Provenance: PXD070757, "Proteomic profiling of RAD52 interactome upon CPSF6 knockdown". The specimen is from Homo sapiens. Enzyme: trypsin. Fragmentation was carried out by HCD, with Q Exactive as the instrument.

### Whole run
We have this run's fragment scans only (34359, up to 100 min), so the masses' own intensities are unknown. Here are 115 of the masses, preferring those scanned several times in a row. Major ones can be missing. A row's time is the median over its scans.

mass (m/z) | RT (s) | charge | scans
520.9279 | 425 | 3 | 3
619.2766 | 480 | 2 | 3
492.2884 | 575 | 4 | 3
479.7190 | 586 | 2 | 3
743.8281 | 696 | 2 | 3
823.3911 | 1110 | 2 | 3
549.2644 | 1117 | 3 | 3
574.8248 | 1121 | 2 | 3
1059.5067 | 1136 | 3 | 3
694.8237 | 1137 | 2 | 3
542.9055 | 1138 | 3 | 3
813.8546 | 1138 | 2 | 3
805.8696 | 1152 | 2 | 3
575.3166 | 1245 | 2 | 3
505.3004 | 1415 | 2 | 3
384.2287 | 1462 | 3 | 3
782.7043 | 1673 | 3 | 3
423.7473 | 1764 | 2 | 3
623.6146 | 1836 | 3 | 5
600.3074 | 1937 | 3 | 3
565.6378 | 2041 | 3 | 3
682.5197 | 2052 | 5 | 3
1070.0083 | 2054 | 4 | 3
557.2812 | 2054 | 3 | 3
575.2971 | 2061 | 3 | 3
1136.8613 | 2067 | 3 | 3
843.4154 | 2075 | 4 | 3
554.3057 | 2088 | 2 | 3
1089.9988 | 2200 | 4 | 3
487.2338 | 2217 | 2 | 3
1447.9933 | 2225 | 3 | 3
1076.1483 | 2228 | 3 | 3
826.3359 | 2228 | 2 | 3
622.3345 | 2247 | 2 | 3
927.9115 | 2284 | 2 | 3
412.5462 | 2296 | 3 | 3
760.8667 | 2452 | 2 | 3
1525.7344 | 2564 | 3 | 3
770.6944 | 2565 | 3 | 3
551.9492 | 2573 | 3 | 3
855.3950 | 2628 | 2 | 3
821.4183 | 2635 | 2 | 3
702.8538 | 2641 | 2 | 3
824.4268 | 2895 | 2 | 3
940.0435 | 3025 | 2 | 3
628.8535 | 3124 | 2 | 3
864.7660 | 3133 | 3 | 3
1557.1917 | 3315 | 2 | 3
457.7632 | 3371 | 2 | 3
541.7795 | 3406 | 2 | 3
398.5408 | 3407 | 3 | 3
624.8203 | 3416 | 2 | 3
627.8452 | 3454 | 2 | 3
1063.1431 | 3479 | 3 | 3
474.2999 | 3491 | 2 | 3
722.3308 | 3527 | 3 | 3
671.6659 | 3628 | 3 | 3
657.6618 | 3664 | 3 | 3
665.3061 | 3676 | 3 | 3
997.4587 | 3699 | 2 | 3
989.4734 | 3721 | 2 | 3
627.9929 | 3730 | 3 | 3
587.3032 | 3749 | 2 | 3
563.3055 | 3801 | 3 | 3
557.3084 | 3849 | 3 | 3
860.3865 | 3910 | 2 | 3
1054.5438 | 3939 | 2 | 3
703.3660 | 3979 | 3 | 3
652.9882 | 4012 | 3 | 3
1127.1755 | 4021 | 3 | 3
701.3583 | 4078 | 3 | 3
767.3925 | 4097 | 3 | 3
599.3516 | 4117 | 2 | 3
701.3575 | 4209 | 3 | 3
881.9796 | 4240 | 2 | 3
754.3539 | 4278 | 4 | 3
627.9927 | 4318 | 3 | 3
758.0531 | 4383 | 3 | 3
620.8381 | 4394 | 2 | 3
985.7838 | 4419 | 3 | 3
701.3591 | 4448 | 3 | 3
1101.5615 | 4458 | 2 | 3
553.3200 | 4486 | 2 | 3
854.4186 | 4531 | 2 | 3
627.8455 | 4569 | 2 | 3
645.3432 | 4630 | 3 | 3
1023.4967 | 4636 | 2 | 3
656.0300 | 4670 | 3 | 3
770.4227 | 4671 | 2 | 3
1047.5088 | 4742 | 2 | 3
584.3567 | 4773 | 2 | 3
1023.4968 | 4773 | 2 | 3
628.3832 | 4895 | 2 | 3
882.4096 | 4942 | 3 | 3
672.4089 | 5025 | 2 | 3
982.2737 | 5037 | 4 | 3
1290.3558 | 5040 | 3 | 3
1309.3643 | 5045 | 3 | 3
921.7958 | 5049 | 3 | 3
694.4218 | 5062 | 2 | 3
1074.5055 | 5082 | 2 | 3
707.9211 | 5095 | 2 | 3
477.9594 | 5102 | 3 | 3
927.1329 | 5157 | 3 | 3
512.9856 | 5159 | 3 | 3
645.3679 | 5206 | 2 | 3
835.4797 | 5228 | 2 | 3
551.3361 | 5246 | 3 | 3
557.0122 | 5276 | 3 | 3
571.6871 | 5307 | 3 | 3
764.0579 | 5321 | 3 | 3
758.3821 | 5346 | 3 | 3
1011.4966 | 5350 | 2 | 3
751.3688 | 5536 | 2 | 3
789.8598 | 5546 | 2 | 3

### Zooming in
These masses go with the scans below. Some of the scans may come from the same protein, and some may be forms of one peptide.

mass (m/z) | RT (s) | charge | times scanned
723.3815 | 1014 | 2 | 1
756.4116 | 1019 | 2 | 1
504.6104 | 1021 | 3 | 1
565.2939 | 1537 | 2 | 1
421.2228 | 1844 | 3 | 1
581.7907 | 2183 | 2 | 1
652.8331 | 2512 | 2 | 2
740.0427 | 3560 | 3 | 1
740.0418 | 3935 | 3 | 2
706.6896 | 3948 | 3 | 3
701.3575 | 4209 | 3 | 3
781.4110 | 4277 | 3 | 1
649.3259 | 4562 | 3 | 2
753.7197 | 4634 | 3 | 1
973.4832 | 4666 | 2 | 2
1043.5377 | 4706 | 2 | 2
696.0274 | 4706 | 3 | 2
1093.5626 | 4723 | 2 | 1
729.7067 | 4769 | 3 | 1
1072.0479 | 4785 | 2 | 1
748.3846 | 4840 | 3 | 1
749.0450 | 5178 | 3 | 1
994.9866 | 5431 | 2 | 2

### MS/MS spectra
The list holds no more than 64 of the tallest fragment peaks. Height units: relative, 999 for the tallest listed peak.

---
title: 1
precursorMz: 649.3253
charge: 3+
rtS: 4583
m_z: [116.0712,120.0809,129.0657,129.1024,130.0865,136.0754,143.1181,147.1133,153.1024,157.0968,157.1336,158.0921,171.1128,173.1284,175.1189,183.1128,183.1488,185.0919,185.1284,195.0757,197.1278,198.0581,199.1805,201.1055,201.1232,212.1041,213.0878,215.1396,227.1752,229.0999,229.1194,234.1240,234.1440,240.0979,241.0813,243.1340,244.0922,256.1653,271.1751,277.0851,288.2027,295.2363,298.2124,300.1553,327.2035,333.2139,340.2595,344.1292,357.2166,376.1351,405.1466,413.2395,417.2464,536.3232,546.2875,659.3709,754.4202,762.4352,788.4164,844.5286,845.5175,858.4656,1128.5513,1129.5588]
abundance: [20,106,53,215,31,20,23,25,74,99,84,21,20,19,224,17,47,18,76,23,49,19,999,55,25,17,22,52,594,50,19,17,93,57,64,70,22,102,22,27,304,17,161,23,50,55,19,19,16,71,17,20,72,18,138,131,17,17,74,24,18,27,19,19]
Top candidate: LLALDPMM[Oxidation]EQEIEEIR
Certainty: fairly high
Alternative assignments: LLALDPM[Oxidation]MEQEIEEIR [very low]
Positional isomers that this scan does not fully resolve.
From: Serine/threonine-protein kinase 4 (STK4, Q13043)
Peak annotations under the best match:
* 157.1336 = internal-LA-CO
* 158.0921 = y1-NH3
* 175.1189 = y1
* 185.0919 = internal-DP-CO
* 185.1284 = internal-LA
* 199.1805 = a2
* 201.1055 = internal-PM-CO
* 201.1232 = internal-LD-CO
* 213.0878 = internal-DP
* 215.1396 = internal-EI-CO
* 227.1752 = b2
* 229.0999 = internal-PM
* 229.1194 = internal-LD
* 243.1340 = internal-EI
* 271.1751 = y2-NH3
* 277.0851 = internal-M[Oxidation]E
* 288.2027 = y2
* 298.2124 = b3
* 300.1553 = internal-ALD
* 344.1292 = internal-DPM
* 376.1351 = internal-PMM[Oxidation]
* 405.1466 = internal-M[Oxidation]EQ
* 413.2395 = internal-LALD
* 417.2464 = y3
* 546.2875 = y4
* 659.3709 = y5
* 754.4202 = b7
* 788.4164 = y6
* 1128.5513 = y9-CH4SO
* 1129.5588 = y9-CH4SO isotope

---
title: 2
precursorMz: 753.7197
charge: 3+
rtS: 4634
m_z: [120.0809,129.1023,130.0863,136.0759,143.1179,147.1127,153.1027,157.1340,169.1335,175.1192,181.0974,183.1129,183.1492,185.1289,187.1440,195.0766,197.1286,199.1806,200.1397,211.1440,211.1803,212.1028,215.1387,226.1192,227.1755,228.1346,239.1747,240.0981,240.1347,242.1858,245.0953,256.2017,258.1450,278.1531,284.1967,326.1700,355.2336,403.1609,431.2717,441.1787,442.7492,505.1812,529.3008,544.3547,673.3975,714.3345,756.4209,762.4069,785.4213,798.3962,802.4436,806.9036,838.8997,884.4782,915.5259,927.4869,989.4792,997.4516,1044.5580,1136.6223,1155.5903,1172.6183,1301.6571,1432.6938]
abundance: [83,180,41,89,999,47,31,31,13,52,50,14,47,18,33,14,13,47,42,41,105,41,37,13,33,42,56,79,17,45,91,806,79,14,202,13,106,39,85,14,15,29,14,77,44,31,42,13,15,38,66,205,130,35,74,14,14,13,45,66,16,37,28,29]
Top candidate: [Carbamidomethyl]-LLALDPM[Oxidation]MEQEIEEIRQK
Certainty: low
Alternative assignments: [Carbamidomethyl]-LLALDPMM[Oxidation]EQEIEEIRQK [very low]
Positional isomers that this scan does not fully resolve.
From: Serine/threonine-protein kinase 4 (STK4, Q13043), if the peptide is right
Peak annotations under the best match:
* 129.1023 = y1-H2O
* 130.0863 = y1-NH3
* 143.1179 = a1
* 147.1127 = y1
* 157.1340 = internal-LA-CO
* 185.1289 = internal-LA
* 245.0953 = internal-PM[Oxidation]
* 256.2017 = a2
* 258.1450 = y2-NH3
* 284.1967 = b2
* 326.1700 = internal-LDP
* 355.2336 = b3
* 431.2717 = y3
* 505.1812 = internal-PM[Oxidation]ME
* 544.3547 = y4
* 673.3975 = y5
* 785.4213 = y6-NH3
* 802.4436 = y6
* 806.9036 = y13-CH4SO^2+
* 838.8997 = y13^2+
* 915.5259 = y7
* 1044.5580 = y8
* 1155.5903 = y9-NH3
* 1172.6183 = y9
* 1301.6571 = y10
* 1432.6938 = y11

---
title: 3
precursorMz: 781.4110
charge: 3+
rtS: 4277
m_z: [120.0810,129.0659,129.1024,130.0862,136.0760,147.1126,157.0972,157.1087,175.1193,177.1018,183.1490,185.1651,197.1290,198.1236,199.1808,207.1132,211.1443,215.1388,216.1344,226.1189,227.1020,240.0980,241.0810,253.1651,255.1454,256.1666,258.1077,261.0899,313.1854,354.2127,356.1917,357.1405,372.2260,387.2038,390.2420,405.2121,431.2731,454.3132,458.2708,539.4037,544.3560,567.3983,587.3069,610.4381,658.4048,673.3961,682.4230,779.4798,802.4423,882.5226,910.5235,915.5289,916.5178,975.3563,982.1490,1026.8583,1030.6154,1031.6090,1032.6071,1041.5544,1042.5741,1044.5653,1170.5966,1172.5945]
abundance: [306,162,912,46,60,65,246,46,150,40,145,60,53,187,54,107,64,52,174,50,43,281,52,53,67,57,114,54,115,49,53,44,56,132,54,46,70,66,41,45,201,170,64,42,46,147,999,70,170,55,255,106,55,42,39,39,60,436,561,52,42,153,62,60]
Top candidate: RLLALDPMMEQEIEEIRQK
Certainty: high
From: Serine/threonine-protein kinase 4 (STK4, Q13043)
Peak annotations:
* 129.1024 = y1-H2O
* 130.0862 = y1-NH3
* 147.1126 = y1
* 253.1651 = b2-NH3
* 390.2420 = b7^2+
* 431.2731 = y3
* 454.3132 = b4
* 458.2708 = y7^2+
* 539.4037 = a5
* 544.3560 = y4
* 567.3983 = b5
* 673.3961 = y5
* 682.4230 = b6
* 779.4798 = b7
* 802.4423 = y6
* 882.5226 = a8
* 910.5235 = b8
* 915.5289 = y7
* 1041.5544 = b9
* 1044.5653 = y8
* 1170.5966 = b10

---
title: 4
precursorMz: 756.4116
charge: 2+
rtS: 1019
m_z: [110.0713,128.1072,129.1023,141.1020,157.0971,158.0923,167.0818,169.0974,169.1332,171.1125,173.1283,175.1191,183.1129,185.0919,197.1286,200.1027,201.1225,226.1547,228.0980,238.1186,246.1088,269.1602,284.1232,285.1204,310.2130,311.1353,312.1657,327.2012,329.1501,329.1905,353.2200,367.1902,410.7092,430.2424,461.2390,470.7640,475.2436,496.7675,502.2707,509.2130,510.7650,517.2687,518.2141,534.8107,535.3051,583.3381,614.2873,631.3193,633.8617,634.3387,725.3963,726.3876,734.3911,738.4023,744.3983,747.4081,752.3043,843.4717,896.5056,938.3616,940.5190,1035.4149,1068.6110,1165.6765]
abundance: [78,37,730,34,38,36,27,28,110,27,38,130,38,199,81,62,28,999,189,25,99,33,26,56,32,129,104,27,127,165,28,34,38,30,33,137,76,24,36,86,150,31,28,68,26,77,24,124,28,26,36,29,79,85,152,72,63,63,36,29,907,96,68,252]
Top candidate: SGTTPKPVINSTPGR
Certainty: high
From: Cell division cycle 5-like protein (CDC5L, Q99459)
Peak annotations:
* 158.0923 = y1-NH3
* 169.1332 = internal-PV-CO
* 175.1191 = y1
* 197.1286 = internal-PV
* 226.1547 = internal-PK
* 228.0980 = b3-H2O
* 246.1088 = b3
* 310.2130 = internal-PVI
* 312.1657 = y3-NH3
* 327.2012 = internal-TPK
* 329.1501 = b4-H2O
* 329.1905 = y3
* 430.2424 = y4
* 470.7640 = y9^2+
* 517.2687 = y5
* 534.8107 = y10^2+
* 583.3381 = y11^2+
* 614.2873 = y6-NH3
* 631.3193 = y6
* 633.8617 = y12^2+
* 726.3876 = y7-H2O
* 744.3983 = y7
* 747.4081 = p-H2O^2+
* 843.4717 = y8
* 940.5190 = y9
* 1068.6110 = y10
* 1165.6765 = y11

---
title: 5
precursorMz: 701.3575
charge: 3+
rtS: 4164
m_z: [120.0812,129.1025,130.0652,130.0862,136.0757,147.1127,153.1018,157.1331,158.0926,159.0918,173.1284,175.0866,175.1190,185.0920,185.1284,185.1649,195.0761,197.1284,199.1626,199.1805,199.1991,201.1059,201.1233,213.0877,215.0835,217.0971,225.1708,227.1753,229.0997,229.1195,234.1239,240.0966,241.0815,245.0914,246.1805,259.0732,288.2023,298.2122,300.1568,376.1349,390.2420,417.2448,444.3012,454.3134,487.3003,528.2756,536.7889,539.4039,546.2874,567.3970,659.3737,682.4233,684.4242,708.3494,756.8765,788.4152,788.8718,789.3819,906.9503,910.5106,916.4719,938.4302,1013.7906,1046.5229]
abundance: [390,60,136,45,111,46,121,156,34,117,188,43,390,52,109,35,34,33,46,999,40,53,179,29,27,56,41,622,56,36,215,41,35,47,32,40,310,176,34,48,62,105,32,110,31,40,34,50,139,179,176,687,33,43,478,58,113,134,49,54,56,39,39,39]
Relative to scan 1, the neutral mass is about 156.10 Da heavier. Shared peaks include scan 1's y1, y2, y3, y4, y5 and y6. Moved by the same mass: that scan's b3 to 454.3134 (b4 here), b7 to 910.5106 (b8 here).
Top candidate: RLLALDPMM[Oxidation]EQEIEEIR
Certainty: fairly high
From: Serine/threonine-protein kinase 4 (STK4, Q13043)
Peak annotations:
* 158.0926 = y1-NH3
* 175.1190 = y1
* 288.2023 = y2
* 298.2122 = internal-LLA
* 300.1568 = internal-ALD
* 376.1349 = internal-PMM[Oxidation]
* 390.2420 = b7^2+
* 417.2448 = y3
* 454.3134 = b4
* 528.2756 = y4-H2O
* 539.4039 = a5
* 546.2874 = y4
* 567.3970 = b5
* 659.3737 = y5
* 682.4233 = b6
* 788.4152 = y6
* 910.5106 = b8
* 916.4719 = y7

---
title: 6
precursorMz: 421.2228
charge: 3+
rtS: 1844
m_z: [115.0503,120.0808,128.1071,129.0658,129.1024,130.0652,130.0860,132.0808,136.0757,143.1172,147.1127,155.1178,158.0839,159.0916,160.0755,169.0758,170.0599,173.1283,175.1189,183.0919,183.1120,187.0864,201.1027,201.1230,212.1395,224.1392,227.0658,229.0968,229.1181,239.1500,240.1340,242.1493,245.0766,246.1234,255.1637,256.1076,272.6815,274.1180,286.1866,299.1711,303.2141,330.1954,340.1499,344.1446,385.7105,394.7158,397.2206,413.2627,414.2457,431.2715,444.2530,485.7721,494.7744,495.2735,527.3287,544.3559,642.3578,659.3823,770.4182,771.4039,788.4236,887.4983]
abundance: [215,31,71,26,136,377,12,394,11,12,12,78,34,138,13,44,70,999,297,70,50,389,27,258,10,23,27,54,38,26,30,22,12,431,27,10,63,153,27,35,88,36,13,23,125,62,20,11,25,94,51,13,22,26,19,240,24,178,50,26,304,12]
Top candidate: SWTVEDLQKR
Certainty: high
From: Serine/threonine-protein kinase 4 (STK4, Q13043)
Peak annotations:
* 159.0916 = W immonium
* 173.1283 = internal-TV-CO
* 175.1189 = y1
* 183.1120 = internal-TV-H2O
* 201.1230 = internal-TV
* 227.0658 = internal-ED-H2O
* 229.1181 = internal-VE
* 242.1493 = internal-LQ
* 245.0766 = internal-ED
* 246.1234 = a2
* 256.1076 = b2-H2O
* 272.6815 = y4^2+
* 274.1180 = b2
* 286.1866 = y2-NH3
* 303.2141 = y2
* 330.1954 = y5^2+
* 344.1446 = internal-VED
* 385.7105 = y6-H2O^2+
* 394.7158 = y6^2+
* 413.2627 = y3-H2O
* 414.2457 = y3-NH3
* 431.2715 = y3
* 444.2530 = y7^2+
* 485.7721 = y8-H2O^2+
* 494.7744 = y8^2+
* 495.2735 = y8^2+ isotope
* 527.3287 = y4-NH3
* 544.3559 = y4
* 642.3578 = y5-NH3
* 659.3823 = y5
* 770.4182 = y6-H2O
* 771.4039 = y6-NH3
* 788.4236 = y6
* 887.4983 = y7

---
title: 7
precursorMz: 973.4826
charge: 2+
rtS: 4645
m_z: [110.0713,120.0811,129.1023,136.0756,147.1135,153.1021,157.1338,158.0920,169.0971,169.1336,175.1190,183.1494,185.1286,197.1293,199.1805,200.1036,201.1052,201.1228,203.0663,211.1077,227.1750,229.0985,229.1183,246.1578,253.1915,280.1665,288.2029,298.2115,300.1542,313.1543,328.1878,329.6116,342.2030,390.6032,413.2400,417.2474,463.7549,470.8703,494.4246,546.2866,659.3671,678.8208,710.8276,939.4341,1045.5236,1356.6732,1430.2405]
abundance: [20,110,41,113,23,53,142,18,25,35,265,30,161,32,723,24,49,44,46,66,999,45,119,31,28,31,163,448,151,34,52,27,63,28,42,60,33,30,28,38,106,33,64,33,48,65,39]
Same neutral mass as scan 1, in a different charge state. Recurring here: scan 1's b2, b3, y1, y2, y3, y4 and y5.
Top candidate: LLALDPMM[Oxidation]EQEIEEIR
Certainty: low
Alternative assignments: LLALDPM[Oxidation]MEQEIEEIR [low]
Positional isomers that this scan does not fully resolve.
From: Serine/threonine-protein kinase 4 (STK4, Q13043)
Peak annotations under the best match:
* 157.1338 = internal-LA-CO
* 158.0920 = y1-NH3
* 175.1190 = y1
* 185.1286 = internal-LA
* 199.1805 = a2
* 201.1052 = internal-PM-CO
* 201.1228 = internal-LD-CO
* 227.1750 = b2
* 229.0985 = internal-PM
* 229.1183 = internal-LD
* 288.2029 = y2
* 298.2115 = b3
* 300.1542 = internal-ALD
* 413.2400 = internal-LALD
* 417.2474 = y3
* 546.2866 = y4
* 659.3671 = y5
* 710.8276 = y11^2+
* 1045.5236 = y8

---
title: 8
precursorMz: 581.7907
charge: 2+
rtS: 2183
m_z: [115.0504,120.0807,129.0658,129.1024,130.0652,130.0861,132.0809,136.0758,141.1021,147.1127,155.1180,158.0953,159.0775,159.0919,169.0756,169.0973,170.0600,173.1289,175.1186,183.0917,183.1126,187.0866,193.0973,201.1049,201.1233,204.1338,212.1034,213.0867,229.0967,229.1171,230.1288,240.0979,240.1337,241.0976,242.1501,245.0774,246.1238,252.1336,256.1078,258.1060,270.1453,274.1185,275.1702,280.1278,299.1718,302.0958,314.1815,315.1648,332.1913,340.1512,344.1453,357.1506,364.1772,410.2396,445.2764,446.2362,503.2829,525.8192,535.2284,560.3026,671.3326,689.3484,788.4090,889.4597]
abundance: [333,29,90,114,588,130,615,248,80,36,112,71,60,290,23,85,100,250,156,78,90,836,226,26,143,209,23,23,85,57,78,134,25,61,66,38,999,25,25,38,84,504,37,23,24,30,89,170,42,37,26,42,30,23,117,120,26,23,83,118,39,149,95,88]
Top candidate: no peptide assigned

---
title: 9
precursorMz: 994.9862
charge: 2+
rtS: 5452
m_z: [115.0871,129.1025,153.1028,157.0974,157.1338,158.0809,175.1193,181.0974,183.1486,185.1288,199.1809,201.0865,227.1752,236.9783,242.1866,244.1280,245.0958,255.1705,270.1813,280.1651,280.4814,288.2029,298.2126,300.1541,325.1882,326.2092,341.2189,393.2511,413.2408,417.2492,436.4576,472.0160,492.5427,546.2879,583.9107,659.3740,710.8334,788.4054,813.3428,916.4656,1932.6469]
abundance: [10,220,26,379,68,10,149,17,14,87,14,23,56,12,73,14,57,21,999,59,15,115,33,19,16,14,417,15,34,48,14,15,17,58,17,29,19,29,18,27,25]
Against scan 1, this peptide measures about 43.00 Da heavier. Recurring here: that scan's y1, y2, y3, y4 and y5. Shifted by that mass: that scan's b2 to 270.1813, b3 to 341.2189.
Top candidate: [Carbamyl]-LLALDPM[Oxidation]MEQEIEEIR
Certainty: low
Alternative assignments: [Carbamyl]-LLALDPMM[Oxidation]EQEIEEIR [very low]
Positional isomers that this scan does not fully resolve.
From: Serine/threonine-protein kinase 4 (STK4, Q13043)
Peak annotations under the best match:
* 129.1025 = a1
* 157.0974 = b1
* 157.1338 = internal-LA-CO
* 175.1193 = y1
* 185.1288 = internal-LA
* 242.1866 = a2
* 245.0958 = internal-PM[Oxidation]
* 270.1813 = b2
* 288.2029 = y2
* 298.2126 = internal-LAL
* 300.1541 = internal-ALD
* 341.2189 = b3
* 413.2408 = internal-LALD
* 417.2492 = y3
* 546.2879 = y4
* 659.3740 = y5
* 710.8334 = y11^2+
* 916.4656 = y7

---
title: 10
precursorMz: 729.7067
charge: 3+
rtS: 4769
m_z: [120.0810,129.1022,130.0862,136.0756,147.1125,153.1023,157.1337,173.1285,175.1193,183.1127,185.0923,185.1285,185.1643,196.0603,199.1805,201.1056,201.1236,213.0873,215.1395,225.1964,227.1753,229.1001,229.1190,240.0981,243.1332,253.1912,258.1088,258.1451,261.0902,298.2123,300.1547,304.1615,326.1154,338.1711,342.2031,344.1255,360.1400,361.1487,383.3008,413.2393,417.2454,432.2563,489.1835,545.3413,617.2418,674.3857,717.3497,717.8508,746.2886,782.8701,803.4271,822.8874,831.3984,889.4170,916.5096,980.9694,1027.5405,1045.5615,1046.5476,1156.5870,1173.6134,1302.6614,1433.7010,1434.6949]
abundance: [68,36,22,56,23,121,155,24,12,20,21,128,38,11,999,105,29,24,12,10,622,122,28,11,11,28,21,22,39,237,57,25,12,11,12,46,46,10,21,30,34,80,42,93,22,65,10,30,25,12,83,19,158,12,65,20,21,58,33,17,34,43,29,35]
Top candidate: LLALDPMMEQEIEEIRQ[Deamidated]K
Certainty: high
From: Serine/threonine-protein kinase 4 (STK4, Q13043)
Peak annotations:
* 129.1022 = y1-H2O
* 130.0862 = y1-NH3
* 147.1125 = y1
* 157.1337 = internal-LA-CO
* 185.0923 = internal-DP-CO
* 185.1285 = internal-LA
* 199.1805 = a2
* 201.1056 = internal-PM-CO
* 201.1236 = internal-LD-CO
* 213.0873 = internal-DP
* 215.1395 = internal-EI-CO
* 227.1753 = b2
* 229.1001 = internal-PM
* 229.1190 = internal-LD
* 240.0981 = internal-EQ-H2O
* 243.1332 = internal-EI
* 258.1088 = internal-EQ
* 258.1451 = y2-H2O
* 261.0902 = internal-ME
* 298.2123 = b3
* 300.1547 = internal-ALD
* 344.1255 = internal-DPM
* 360.1400 = internal-PMM
* 413.2393 = internal-LALD
* 432.2563 = y3
* 489.1835 = internal-PMME
* 545.3413 = y4
* 617.2418 = internal-PMMEQ
* 674.3857 = y5
* 717.3497 = y11^2+
* 746.2886 = internal-PMMEQE
* 782.8701 = y12^2+
* 803.4271 = y6
* 822.8874 = y13-NH3^2+
* 831.3984 = y13^2+
* 916.5096 = y7
* 980.9694 = y16^2+
* 1027.5405 = y8-H2O
* 1045.5615 = y8
* 1156.5870 = y9-NH3
* 1173.6134 = y9
* 1302.6614 = y10
* 1433.7010 = y11
* 1434.6949 = y11 isotope

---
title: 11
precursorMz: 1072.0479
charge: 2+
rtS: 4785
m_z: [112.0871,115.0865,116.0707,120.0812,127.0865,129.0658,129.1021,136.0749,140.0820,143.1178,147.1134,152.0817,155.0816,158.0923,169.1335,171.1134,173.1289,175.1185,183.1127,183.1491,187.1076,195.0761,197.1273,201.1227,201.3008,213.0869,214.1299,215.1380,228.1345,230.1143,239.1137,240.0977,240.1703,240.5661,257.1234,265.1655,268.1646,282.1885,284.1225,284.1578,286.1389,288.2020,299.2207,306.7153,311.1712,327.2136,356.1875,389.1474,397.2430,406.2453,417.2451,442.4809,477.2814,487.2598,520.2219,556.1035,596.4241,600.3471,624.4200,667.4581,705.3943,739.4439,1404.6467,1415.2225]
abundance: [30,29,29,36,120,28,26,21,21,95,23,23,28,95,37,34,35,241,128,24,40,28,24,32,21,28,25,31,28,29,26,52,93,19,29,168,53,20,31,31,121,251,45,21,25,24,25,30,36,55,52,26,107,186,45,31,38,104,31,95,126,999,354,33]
Top candidate: [Carbamidomethyl]-RLLALDPMMEQEIEEIR
Certainty: low
From: Serine/threonine-protein kinase 4 (STK4, Q13043), if the peptide is right
Peak annotations:
* 112.0871 = R-NH3 immonium
* 158.0923 = y1-NH3
* 175.1185 = y1
* 213.0869 = internal-DP
* 214.1299 = b1
* 288.2020 = y2
* 299.2207 = a2
* 327.2136 = b2
* 389.1474 = internal-MEQ
* 417.2451 = y3
* 596.4241 = a5
* 624.4200 = b5
* 739.4439 = b6
* 1404.6467 = y11

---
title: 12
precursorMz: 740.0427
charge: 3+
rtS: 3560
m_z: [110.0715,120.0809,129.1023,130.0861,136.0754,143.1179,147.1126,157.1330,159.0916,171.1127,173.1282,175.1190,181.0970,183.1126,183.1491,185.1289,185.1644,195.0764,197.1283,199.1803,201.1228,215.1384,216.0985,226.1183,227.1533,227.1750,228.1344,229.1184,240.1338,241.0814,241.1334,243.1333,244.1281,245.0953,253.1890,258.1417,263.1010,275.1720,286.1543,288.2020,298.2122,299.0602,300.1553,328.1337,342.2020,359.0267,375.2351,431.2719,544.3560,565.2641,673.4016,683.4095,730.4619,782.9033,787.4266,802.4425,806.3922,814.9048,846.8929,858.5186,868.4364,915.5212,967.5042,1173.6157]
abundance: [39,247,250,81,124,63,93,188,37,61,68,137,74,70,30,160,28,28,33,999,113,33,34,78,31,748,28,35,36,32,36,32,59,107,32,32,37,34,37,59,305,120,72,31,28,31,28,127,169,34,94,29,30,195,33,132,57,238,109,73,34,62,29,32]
Relative to scan 10, this peptide measures about 31.01 Da heavier. Shared peaks include scan 10's b2, b3 and y1. Moved by the same mass, divided by the ion's charge: that scan's y13^2+ to 846.8929.
Top candidate: LLALDPM[Oxidation]M[Oxidation]EQEIEEIRQK
Certainty: high
From: Serine/threonine-protein kinase 4 (STK4, Q13043)
Peak annotations:
* 129.1023 = y1-H2O
* 130.0861 = y1-NH3
* 147.1126 = y1
* 157.1330 = internal-LA-CO
* 185.1289 = internal-LA
* 199.1803 = a2
* 201.1228 = internal-LD-CO
* 215.1384 = internal-EI-CO
* 227.1750 = b2
* 229.1184 = internal-LD
* 243.1333 = internal-EI
* 245.0953 = internal-PM[Oxidation]
* 258.1417 = y2-NH3
* 275.1720 = y2
* 298.2122 = b3
* 300.1553 = internal-ALD
* 431.2719 = y3
* 544.3560 = y4
* 673.4016 = y5
* 802.4425 = y6
* 814.9048 = y13-CH4SO^2+
* 846.8929 = y13^2+
* 915.5212 = y7

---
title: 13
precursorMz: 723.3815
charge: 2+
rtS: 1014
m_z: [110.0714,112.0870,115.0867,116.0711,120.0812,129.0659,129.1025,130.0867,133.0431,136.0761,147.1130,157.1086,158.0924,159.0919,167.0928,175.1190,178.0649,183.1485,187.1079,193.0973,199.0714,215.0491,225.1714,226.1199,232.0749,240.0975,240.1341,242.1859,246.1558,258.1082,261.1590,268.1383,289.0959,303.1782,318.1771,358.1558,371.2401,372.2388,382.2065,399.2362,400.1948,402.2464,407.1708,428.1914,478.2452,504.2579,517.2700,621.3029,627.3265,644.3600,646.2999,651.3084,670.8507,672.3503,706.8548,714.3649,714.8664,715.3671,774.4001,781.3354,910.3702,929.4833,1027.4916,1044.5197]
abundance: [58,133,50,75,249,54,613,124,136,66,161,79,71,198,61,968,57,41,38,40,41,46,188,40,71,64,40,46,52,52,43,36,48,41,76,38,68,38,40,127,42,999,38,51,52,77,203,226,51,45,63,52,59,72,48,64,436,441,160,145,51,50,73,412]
Top candidate: RLEC[Carbamidomethyl]LKEDVQR
Certainty: high
From: Cell division cycle 5-like protein (CDC5L, Q99459)
Peak annotations:
* 112.0870 = R-NH3 immonium
* 133.0431 = C(cam) immonium
* 157.1086 = y1-H2O
* 158.0924 = y1-NH3
* 175.1190 = y1
* 242.1859 = internal-LK
* 303.1782 = y2
* 371.2401 = a3
* 382.2065 = b3-NH3
* 399.2362 = b3
* 402.2464 = y3
* 517.2700 = y4
* 627.3265 = b10-H2O^2+
* 644.3600 = a5
* 672.3503 = b5
* 714.8664 = p-NH3^2+
* 715.3671 = p-NH3^2+ isotope
* 929.4833 = b7
* 1027.4916 = b8-NH3
* 1044.5197 = b8

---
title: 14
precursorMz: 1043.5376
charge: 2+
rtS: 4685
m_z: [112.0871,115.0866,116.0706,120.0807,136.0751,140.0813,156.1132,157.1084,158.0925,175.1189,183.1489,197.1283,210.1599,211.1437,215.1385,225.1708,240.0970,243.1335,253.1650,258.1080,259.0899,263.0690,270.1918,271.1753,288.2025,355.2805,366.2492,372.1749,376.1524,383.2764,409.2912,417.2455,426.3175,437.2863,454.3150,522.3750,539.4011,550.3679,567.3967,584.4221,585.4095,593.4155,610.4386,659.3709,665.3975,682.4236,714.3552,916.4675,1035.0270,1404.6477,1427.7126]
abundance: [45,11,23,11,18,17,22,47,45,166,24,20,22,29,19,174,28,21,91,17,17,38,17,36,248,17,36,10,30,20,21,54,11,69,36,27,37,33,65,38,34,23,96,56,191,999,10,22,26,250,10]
Compared with scan 5, the neutral mass is about 15.99 Da lighter. Recurring here: scan 5's b4, b5, b6, y1, y2, y3, y5 and y7.
Top candidate: RLLALDPMMEQEIEEIR
Certainty: high
From: Serine/threonine-protein kinase 4 (STK4, Q13043)
Peak annotations:
* 112.0871 = R-NH3 immonium
* 157.1084 = y1-H2O
* 158.0925 = y1-NH3
* 175.1189 = y1
* 215.1385 = internal-EI-CO
* 240.0970 = internal-EQ-H2O
* 243.1335 = internal-EI
* 253.1650 = b2-NH3
* 258.1080 = internal-EQ
* 259.0899 = internal-EE
* 270.1918 = b2
* 271.1753 = y2-NH3
* 288.2025 = y2
* 355.2805 = a3
* 366.2492 = b3-NH3
* 372.1749 = internal-EIE
* 383.2764 = b3
* 417.2455 = y3
* 426.3175 = a4
* 437.2863 = b4-NH3
* 454.3150 = b4
* 539.4011 = a5
* 550.3679 = b5-NH3
* 567.3967 = b5
* 659.3709 = y5
* 665.3975 = b6-NH3
* 682.4236 = b6
* 714.3552 = b12^2+
* 916.4675 = y7
* 1035.0270 = p-NH3^2+
* 1404.6477 = y11
* 1427.7126 = b12

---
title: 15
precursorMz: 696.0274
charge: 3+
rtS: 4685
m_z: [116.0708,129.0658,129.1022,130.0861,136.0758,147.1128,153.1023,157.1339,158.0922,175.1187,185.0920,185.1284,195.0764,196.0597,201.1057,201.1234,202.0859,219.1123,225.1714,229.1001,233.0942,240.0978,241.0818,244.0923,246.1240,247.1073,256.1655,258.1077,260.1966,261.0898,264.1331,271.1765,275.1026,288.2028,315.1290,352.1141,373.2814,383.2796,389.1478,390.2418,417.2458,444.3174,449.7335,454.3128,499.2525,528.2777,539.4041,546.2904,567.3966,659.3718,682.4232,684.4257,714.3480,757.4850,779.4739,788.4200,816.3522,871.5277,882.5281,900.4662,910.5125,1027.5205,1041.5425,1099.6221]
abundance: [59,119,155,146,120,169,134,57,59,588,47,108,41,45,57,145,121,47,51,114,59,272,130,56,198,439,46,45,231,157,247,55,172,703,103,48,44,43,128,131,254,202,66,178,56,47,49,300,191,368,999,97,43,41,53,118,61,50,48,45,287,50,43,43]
The same neutral mass as scan 14, in a different charge state and at about the same time. Recurring here: scan 14's b4, b5, b6, b12^2+, y1, y2, y3 and y5.
Top candidate: RLLALDPMMEQEIEEIR
Certainty: high
From: Serine/threonine-protein kinase 4 (STK4, Q13043)
Peak annotations:
* 157.1339 = internal-LA-CO
* 158.0922 = y1-NH3
* 175.1187 = y1
* 185.1284 = internal-LA
* 201.1057 = internal-PM-CO
* 229.1001 = internal-PM
* 233.0942 = internal-ME-CO
* 240.0978 = internal-EQ-H2O
* 258.1077 = internal-EQ
* 261.0898 = internal-ME
* 271.1765 = y2-NH3
* 288.2028 = y2
* 383.2796 = b3
* 389.1478 = internal-MEQ
* 390.2418 = b7^2+
* 417.2458 = y3
* 449.7335 = y7-H2O^2+
* 454.3128 = b4
* 528.2777 = y4-H2O
* 539.4041 = a5
* 546.2904 = y4
* 567.3966 = b5
* 659.3718 = y5
* 682.4232 = b6
* 714.3480 = b12^2+
* 779.4739 = b7
* 788.4200 = y6
* 910.5125 = b8

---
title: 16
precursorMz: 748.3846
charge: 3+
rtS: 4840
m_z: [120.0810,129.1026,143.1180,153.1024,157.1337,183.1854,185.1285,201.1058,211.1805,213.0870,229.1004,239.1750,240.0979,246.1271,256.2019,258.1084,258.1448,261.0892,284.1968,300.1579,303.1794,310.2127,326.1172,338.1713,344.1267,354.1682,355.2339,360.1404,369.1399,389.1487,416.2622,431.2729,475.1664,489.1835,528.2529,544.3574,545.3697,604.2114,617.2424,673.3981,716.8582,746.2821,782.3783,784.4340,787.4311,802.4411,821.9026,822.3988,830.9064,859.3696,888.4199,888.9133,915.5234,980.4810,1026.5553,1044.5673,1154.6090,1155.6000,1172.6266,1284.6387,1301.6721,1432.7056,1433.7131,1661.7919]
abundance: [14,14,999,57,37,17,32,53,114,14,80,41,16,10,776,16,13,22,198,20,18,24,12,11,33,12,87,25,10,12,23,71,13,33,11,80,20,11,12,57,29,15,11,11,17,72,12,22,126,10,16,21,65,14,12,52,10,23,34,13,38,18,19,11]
Compared with scan 12, this peptide measures about 25.03 Da heavier. Shared peaks include scan 12's y3, y4, y5, y6 and y7.
Top candidate: [Carbamidomethyl]-LLALDPMMEQEIEEIRQK
Certainty: medium
From: Serine/threonine-protein kinase 4 (STK4, Q13043), if the peptide is right
Peak annotations:
* 129.1026 = y1-H2O
* 143.1180 = a1
* 157.1337 = internal-LA-CO
* 185.1285 = internal-LA
* 201.1058 = internal-PM-CO
* 213.0870 = internal-DP
* 229.1004 = internal-PM
* 240.0979 = internal-EQ-H2O
* 256.2019 = a2
* 258.1084 = internal-EQ
* 258.1448 = y2-NH3
* 261.0892 = internal-ME
* 284.1968 = b2
* 300.1579 = internal-ALD
* 344.1267 = internal-DPM
* 355.2339 = b3
* 360.1404 = internal-PMM
* 389.1487 = internal-MEQ
* 431.2729 = y3
* 475.1664 = internal-DPMM
* 489.1835 = internal-PMME
* 544.3574 = y4
* 617.2424 = internal-PMMEQ
* 673.3981 = y5
* 716.8582 = y11^2+
* 746.2821 = internal-PMMEQE
* 782.3783 = y12^2+
* 784.4340 = y6-H2O
* 802.4411 = y6
* 821.9026 = y13-H2O^2+
* 822.3988 = y13-NH3^2+
* 830.9064 = y13^2+
* 888.4199 = y14^2+
* 915.5234 = y7
* 980.4810 = y16^2+
* 1026.5553 = y8-H2O
* 1044.5673 = y8
* 1154.6090 = y9-H2O
* 1155.6000 = y9-NH3
* 1172.6266 = y9
* 1284.6387 = y10-NH3
* 1301.6721 = y10
* 1432.7056 = y11
* 1433.7131 = y11 isotope

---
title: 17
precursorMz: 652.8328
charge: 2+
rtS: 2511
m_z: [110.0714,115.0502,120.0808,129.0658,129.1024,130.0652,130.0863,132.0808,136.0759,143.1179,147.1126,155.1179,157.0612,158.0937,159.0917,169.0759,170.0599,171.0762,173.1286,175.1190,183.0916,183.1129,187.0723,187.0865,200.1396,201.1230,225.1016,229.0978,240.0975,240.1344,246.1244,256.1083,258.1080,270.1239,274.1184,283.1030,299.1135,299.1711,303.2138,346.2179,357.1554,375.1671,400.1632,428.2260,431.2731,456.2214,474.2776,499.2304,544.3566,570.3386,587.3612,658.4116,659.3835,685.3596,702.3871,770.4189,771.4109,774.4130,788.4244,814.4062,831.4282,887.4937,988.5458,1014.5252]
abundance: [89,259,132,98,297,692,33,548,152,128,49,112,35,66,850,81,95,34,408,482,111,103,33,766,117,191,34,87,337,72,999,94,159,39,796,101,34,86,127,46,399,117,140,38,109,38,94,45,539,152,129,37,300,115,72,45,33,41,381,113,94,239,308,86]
Against scan 6, the neutral mass is about 43.00 Da heavier. Recurring here: that scan's y1, y2, y3, y4, y5, y6 and y7.
Top candidate: [Carbamyl]-SWTVEDLQKR
Certainty: fairly high
From: Serine/threonine-protein kinase 4 (STK4, Q13043)
Peak annotations:
* 158.0937 = y1-NH3
* 159.0917 = W immonium
* 175.1190 = y1
* 299.1135 = b2-H2O
* 303.2138 = y2
* 400.1632 = b3-H2O
* 431.2731 = y3
* 499.2304 = b4-H2O
* 544.3566 = y4
* 659.3835 = y5
* 770.4189 = y6-H2O
* 788.4244 = y6
* 887.4937 = y7
* 988.5458 = y8

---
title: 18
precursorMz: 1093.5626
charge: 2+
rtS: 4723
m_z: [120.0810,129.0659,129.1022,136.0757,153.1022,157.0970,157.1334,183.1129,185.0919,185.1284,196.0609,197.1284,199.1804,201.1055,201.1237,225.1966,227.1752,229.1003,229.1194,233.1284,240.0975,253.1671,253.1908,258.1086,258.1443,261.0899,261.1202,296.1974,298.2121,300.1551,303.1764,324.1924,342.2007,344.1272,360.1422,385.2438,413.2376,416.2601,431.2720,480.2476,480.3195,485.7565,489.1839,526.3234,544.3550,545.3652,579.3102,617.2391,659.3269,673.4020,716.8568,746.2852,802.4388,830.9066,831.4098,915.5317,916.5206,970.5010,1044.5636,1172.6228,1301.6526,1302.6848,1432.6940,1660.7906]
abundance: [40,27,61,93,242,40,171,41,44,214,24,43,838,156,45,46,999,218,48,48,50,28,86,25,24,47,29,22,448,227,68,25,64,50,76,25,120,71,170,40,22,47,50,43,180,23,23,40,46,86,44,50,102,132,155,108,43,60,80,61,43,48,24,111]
Compared with scan 10, this peptide measures about 0.99 Da lighter. Shared peaks include that scan's b2 and b3. Shifted by that mass: that scan's y3 to 431.2720, y4 to 544.3550, y5 to 673.4020, y6 to 802.4388, y7 to 915.5317.
Top candidate: LLALDPMMEQEIEEIRQK
Certainty: high
From: Serine/threonine-protein kinase 4 (STK4, Q13043)
Peak annotations:
* 129.1022 = y1-H2O
* 157.1334 = internal-LA-CO
* 185.1284 = internal-LA
* 199.1804 = a2
* 201.1055 = internal-PM-CO
* 201.1237 = internal-LD-CO
* 227.1752 = b2
* 229.1003 = internal-PM
* 229.1194 = internal-LD
* 240.0975 = internal-EQ-H2O
* 258.1086 = internal-EQ
* 258.1443 = y2-NH3
* 261.0899 = internal-ME
* 298.2121 = b3
* 300.1551 = internal-ALD
* 344.1272 = internal-DPM
* 360.1422 = internal-PMM
* 413.2376 = internal-LALD
* 431.2720 = y3
* 489.1839 = internal-PMME
* 526.3234 = b5
* 544.3550 = y4
* 617.2391 = internal-PMMEQ
* 673.4020 = y5
* 716.8568 = y11^2+
* 746.2852 = internal-PMMEQE
* 802.4388 = y6
* 830.9066 = y13^2+
* 831.4098 = y13^2+ isotope
* 915.5317 = y7
* 1044.5636 = y8
* 1172.6228 = y9
* 1301.6526 = y10
* 1432.6940 = y11
* 1660.7906 = y13

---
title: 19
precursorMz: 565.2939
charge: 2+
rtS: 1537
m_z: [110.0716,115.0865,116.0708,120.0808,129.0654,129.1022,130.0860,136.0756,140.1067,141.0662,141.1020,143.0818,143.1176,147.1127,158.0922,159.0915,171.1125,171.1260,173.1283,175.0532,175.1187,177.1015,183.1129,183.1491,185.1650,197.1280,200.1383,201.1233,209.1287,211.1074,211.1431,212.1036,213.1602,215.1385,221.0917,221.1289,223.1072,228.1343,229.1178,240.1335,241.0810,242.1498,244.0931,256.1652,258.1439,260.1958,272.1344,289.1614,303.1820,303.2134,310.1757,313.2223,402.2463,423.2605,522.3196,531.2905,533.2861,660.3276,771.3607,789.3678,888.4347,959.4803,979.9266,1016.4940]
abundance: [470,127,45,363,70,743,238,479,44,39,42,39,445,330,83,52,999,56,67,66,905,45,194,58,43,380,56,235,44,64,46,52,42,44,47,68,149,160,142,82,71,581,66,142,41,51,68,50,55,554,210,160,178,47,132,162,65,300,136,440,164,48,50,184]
Top candidate: IGAVEEELNR
Certainty: high
From: Kinesin-like protein KIF11 (KIF11, P52732)
Peak annotations:
* 129.0654 = internal-GA
* 143.1176 = a2
* 158.0922 = y1-NH3
* 171.1125 = b2
* 175.1187 = y1
* 200.1383 = internal-LN-CO
* 201.1233 = internal-VE-CO
* 211.1074 = internal-VE-H2O
* 228.1343 = internal-LN
* 229.1178 = internal-VE
* 242.1498 = b3
* 272.1344 = y2-NH3
* 289.1614 = y2
* 402.2463 = y3
* 531.2905 = y4
* 660.3276 = y5
* 771.3607 = y6-H2O
* 789.3678 = y6
* 888.4347 = y7
* 959.4803 = y8
* 1016.4940 = y9

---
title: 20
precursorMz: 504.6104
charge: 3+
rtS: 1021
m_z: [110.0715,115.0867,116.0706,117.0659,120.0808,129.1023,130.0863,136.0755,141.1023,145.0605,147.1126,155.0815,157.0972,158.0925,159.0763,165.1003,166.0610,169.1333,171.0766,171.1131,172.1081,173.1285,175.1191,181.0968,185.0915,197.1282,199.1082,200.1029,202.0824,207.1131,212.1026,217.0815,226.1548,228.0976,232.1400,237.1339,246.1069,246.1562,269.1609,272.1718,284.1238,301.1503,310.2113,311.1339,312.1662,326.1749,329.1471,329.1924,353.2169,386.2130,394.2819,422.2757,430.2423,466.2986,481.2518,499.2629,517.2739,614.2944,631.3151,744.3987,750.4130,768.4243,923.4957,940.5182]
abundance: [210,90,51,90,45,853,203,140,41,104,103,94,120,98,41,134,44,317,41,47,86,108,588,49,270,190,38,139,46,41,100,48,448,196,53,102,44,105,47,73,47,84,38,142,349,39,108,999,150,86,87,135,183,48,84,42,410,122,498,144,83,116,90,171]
The same neutral mass as scan 4, at another charge and at about the same time. Shared peaks include that scan's b3, y1, y3, y4, y5, y6, y7 and y9.
Top candidate: SGTTPKPVINSTPGR
Certainty: high
From: Cell division cycle 5-like protein (CDC5L, Q99459)
Peak annotations:
* 117.0659 = a2
* 145.0605 = b2
* 155.0815 = internal-PG
* 158.0925 = y1-NH3
* 159.0763 = internal-GT
* 165.1003 = y3^2+
* 169.1333 = internal-PV-CO
* 171.1131 = internal-TP-CO
* 175.1191 = y1
* 181.0968 = internal-TP-H2O
* 197.1282 = internal-PV
* 199.1082 = internal-TP
* 202.0824 = internal-NS
* 207.1131 = y4-NH3^2+
* 226.1548 = internal-PK
* 228.0976 = b3-H2O
* 232.1400 = y2
* 246.1069 = b3
* 310.2113 = internal-PVI
* 312.1662 = y3-NH3
* 326.1749 = b7-H2O^2+
* 329.1471 = b4-H2O
* 329.1924 = y3
* 422.2757 = internal-PKPV
* 430.2423 = y4
* 499.2629 = y5-H2O
* 517.2739 = y5
* 614.2944 = y6-NH3
* 631.3151 = y6
* 744.3987 = y7
* 750.4130 = b8-H2O
* 768.4243 = b8
* 923.4957 = y9-NH3
* 940.5182 = y9

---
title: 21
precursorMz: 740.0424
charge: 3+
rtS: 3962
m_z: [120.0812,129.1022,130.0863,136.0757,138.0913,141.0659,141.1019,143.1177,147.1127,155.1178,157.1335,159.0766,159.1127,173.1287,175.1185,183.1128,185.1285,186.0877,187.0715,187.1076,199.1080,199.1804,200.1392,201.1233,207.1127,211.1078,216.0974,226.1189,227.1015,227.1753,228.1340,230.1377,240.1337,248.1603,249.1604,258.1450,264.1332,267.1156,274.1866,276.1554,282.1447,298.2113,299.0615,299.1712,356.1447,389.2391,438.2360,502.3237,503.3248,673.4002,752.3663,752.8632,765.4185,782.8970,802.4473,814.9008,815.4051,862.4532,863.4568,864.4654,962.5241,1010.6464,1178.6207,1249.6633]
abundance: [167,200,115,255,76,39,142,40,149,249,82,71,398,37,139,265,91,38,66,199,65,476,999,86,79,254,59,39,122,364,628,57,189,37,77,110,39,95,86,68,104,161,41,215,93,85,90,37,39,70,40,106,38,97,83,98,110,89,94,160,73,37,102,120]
Same precursor as scan 12, but 7 min later. Shared peaks include scan 12's b2, b3, y1, y5 and y6.
Top candidate: LLALDPM[Oxidation]M[Oxidation]EQEIEEIRQK
Certainty: fairly high
From: Serine/threonine-protein kinase 4 (STK4, Q13043)
Peak annotations:
* 129.1022 = y1-H2O
* 130.0863 = y1-NH3
* 138.0913 = y2^2+
* 147.1127 = y1
* 199.1804 = a2
* 227.1753 = b2
* 258.1450 = y2-NH3
* 298.2113 = b3
* 673.4002 = y5
* 802.4473 = y6

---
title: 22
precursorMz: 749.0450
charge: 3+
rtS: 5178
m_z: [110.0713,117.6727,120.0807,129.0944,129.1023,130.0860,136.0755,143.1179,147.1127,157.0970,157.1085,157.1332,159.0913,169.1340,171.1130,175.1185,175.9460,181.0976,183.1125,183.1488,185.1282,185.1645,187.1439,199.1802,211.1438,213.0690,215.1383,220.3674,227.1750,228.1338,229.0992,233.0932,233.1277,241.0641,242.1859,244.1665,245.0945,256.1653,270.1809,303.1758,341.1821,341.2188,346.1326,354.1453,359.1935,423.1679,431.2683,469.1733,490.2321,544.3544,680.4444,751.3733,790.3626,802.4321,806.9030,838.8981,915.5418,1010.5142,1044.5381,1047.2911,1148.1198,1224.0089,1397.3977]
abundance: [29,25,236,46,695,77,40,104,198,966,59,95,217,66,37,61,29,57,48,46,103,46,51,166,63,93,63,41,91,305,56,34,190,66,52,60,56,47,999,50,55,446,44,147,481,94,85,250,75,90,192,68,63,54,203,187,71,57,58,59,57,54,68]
Compared with scan 12, the neutral mass is about 27.01 Da heavier. Recurring here: that scan's y1, y3, y4, y6 and y7.
Top candidate: [Carbamyl]-LLALDPMM[Oxidation]EQEIEEIRQK
Certainty: low
Alternative assignments: [Carbamyl]-LLALDPM[Oxidation]MEQEIEEIRQK [very low]
Positional isomers that this scan does not fully resolve.
From: Serine/threonine-protein kinase 4 (STK4, Q13043)
Peak annotations under the best match:
* 129.1023 = a1
* 130.0860 = y1-NH3
* 147.1127 = y1
* 157.0970 = b1
* 157.1332 = internal-LA-CO
* 185.1282 = internal-LA
* 229.0992 = internal-PM
* 242.1859 = a2
* 270.1809 = b2
* 341.2188 = b3
* 431.2683 = y3
* 544.3544 = y4
* 790.3626 = y12^2+
* 802.4321 = y6
* 806.9030 = y13-CH4SO^2+
* 838.8981 = y13^2+
* 915.5418 = y7

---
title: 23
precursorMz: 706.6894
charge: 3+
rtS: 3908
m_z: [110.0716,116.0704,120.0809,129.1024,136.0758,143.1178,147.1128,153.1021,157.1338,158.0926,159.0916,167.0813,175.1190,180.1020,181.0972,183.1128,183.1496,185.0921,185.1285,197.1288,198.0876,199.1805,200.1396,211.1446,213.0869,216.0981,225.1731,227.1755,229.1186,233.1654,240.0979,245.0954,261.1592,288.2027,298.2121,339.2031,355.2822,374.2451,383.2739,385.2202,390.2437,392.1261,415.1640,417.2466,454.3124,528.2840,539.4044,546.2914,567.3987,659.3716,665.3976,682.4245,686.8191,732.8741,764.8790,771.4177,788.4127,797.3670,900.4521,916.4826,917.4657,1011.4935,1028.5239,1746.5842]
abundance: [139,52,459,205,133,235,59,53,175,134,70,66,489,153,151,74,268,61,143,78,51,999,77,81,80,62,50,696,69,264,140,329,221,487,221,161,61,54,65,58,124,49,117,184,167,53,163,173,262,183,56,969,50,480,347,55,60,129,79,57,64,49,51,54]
Relative to scan 5, the neutral mass is about 16.00 Da heavier. Recurring here: scan 5's b7^2+, y1, y2, y3, y4, y5, y6 and y7.
Top candidate: RLLALDPM[Oxidation]M[Oxidation]EQEIEEIR
Certainty: high
From: Serine/threonine-protein kinase 4 (STK4, Q13043)
Peak annotations:
* 158.0926 = y1-NH3
* 175.1190 = y1
* 288.2027 = y2
* 298.2121 = internal-LLA
* 355.2822 = a3
* 383.2739 = b3
* 390.2437 = b7^2+
* 417.2466 = y3
* 454.3124 = b4
* 528.2840 = y4-H2O
* 539.4044 = a5
* 546.2914 = y4
* 567.3987 = b5
* 659.3716 = y5
* 665.3976 = b6-NH3
* 682.4245 = b6
* 788.4127 = y6
* 916.4826 = y7

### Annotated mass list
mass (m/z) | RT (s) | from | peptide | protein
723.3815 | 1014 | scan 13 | RLEC[Carbamidomethyl]LKEDVQR | CDC5L
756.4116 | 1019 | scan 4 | SGTTPKPVINSTPGR | CDC5L
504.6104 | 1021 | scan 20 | SGTTPKPVINSTPGR | CDC5L
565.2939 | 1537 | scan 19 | IGAVEEELNR | KIF11
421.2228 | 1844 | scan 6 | SWTVEDLQKR | STK4
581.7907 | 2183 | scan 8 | not assigned | -
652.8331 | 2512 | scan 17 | [Carbamyl]-SWTVEDLQKR | STK4
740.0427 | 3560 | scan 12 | LLALDPM[Oxidation]M[Oxidation]EQEIEEIRQK | STK4
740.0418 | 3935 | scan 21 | LLALDPM[Oxidation]M[Oxidation]EQEIEEIRQK | STK4
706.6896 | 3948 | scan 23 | RLLALDPM[Oxidation]M[Oxidation]EQEIEEIR | STK4
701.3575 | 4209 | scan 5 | RLLALDPMM[Oxidation]EQEIEEIR | STK4
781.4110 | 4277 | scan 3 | RLLALDPMMEQEIEEIRQK | STK4
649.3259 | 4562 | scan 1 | LLALDPMM[Oxidation]EQEIEEIR (site uncertain) | STK4
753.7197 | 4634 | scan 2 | [Carbamidomethyl]-LLALDPM[Oxidation]MEQEIEEIRQK (uncertain) | STK4, if the peptide is right
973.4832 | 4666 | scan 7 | LLALDPMM[Oxidation]EQEIEEIR (site uncertain) | STK4
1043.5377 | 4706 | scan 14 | RLLALDPMMEQEIEEIR | STK4
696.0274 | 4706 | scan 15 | RLLALDPMMEQEIEEIR | STK4
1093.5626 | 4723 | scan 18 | LLALDPMMEQEIEEIRQK | STK4
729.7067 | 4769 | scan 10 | LLALDPMMEQEIEEIRQ[Deamidated]K | STK4
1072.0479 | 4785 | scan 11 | [Carbamidomethyl]-RLLALDPMMEQEIEEIR (only a guess) | STK4, if the peptide is right
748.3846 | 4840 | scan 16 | [Carbamidomethyl]-LLALDPMMEQEIEEIRQK (uncertain) | STK4, if the peptide is right
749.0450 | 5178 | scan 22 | [Carbamyl]-LLALDPMM[Oxidation]EQEIEEIRQK (site uncertain) | STK4
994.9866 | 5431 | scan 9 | [Carbamyl]-LLALDPM[Oxidation]MEQEIEEIR (site uncertain) | STK4

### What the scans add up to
- Scans 1, 3, 5, 6, 7, 9, 10, 12, 14, 15, 17, 18, 21, 22 and 23: 5 peptides of Serine/threonine-protein kinase 4 (STK4, Q13043). These scans cover residues 438-465 of its 487 residues. Scans 2, 11 and 16 may belong here too.
- Scans 4, 13 and 20: 2 peptides of Cell division cycle 5-like protein (CDC5L, Q99459). These scans cover residues 427-441 and 766-776 of its 802 residues.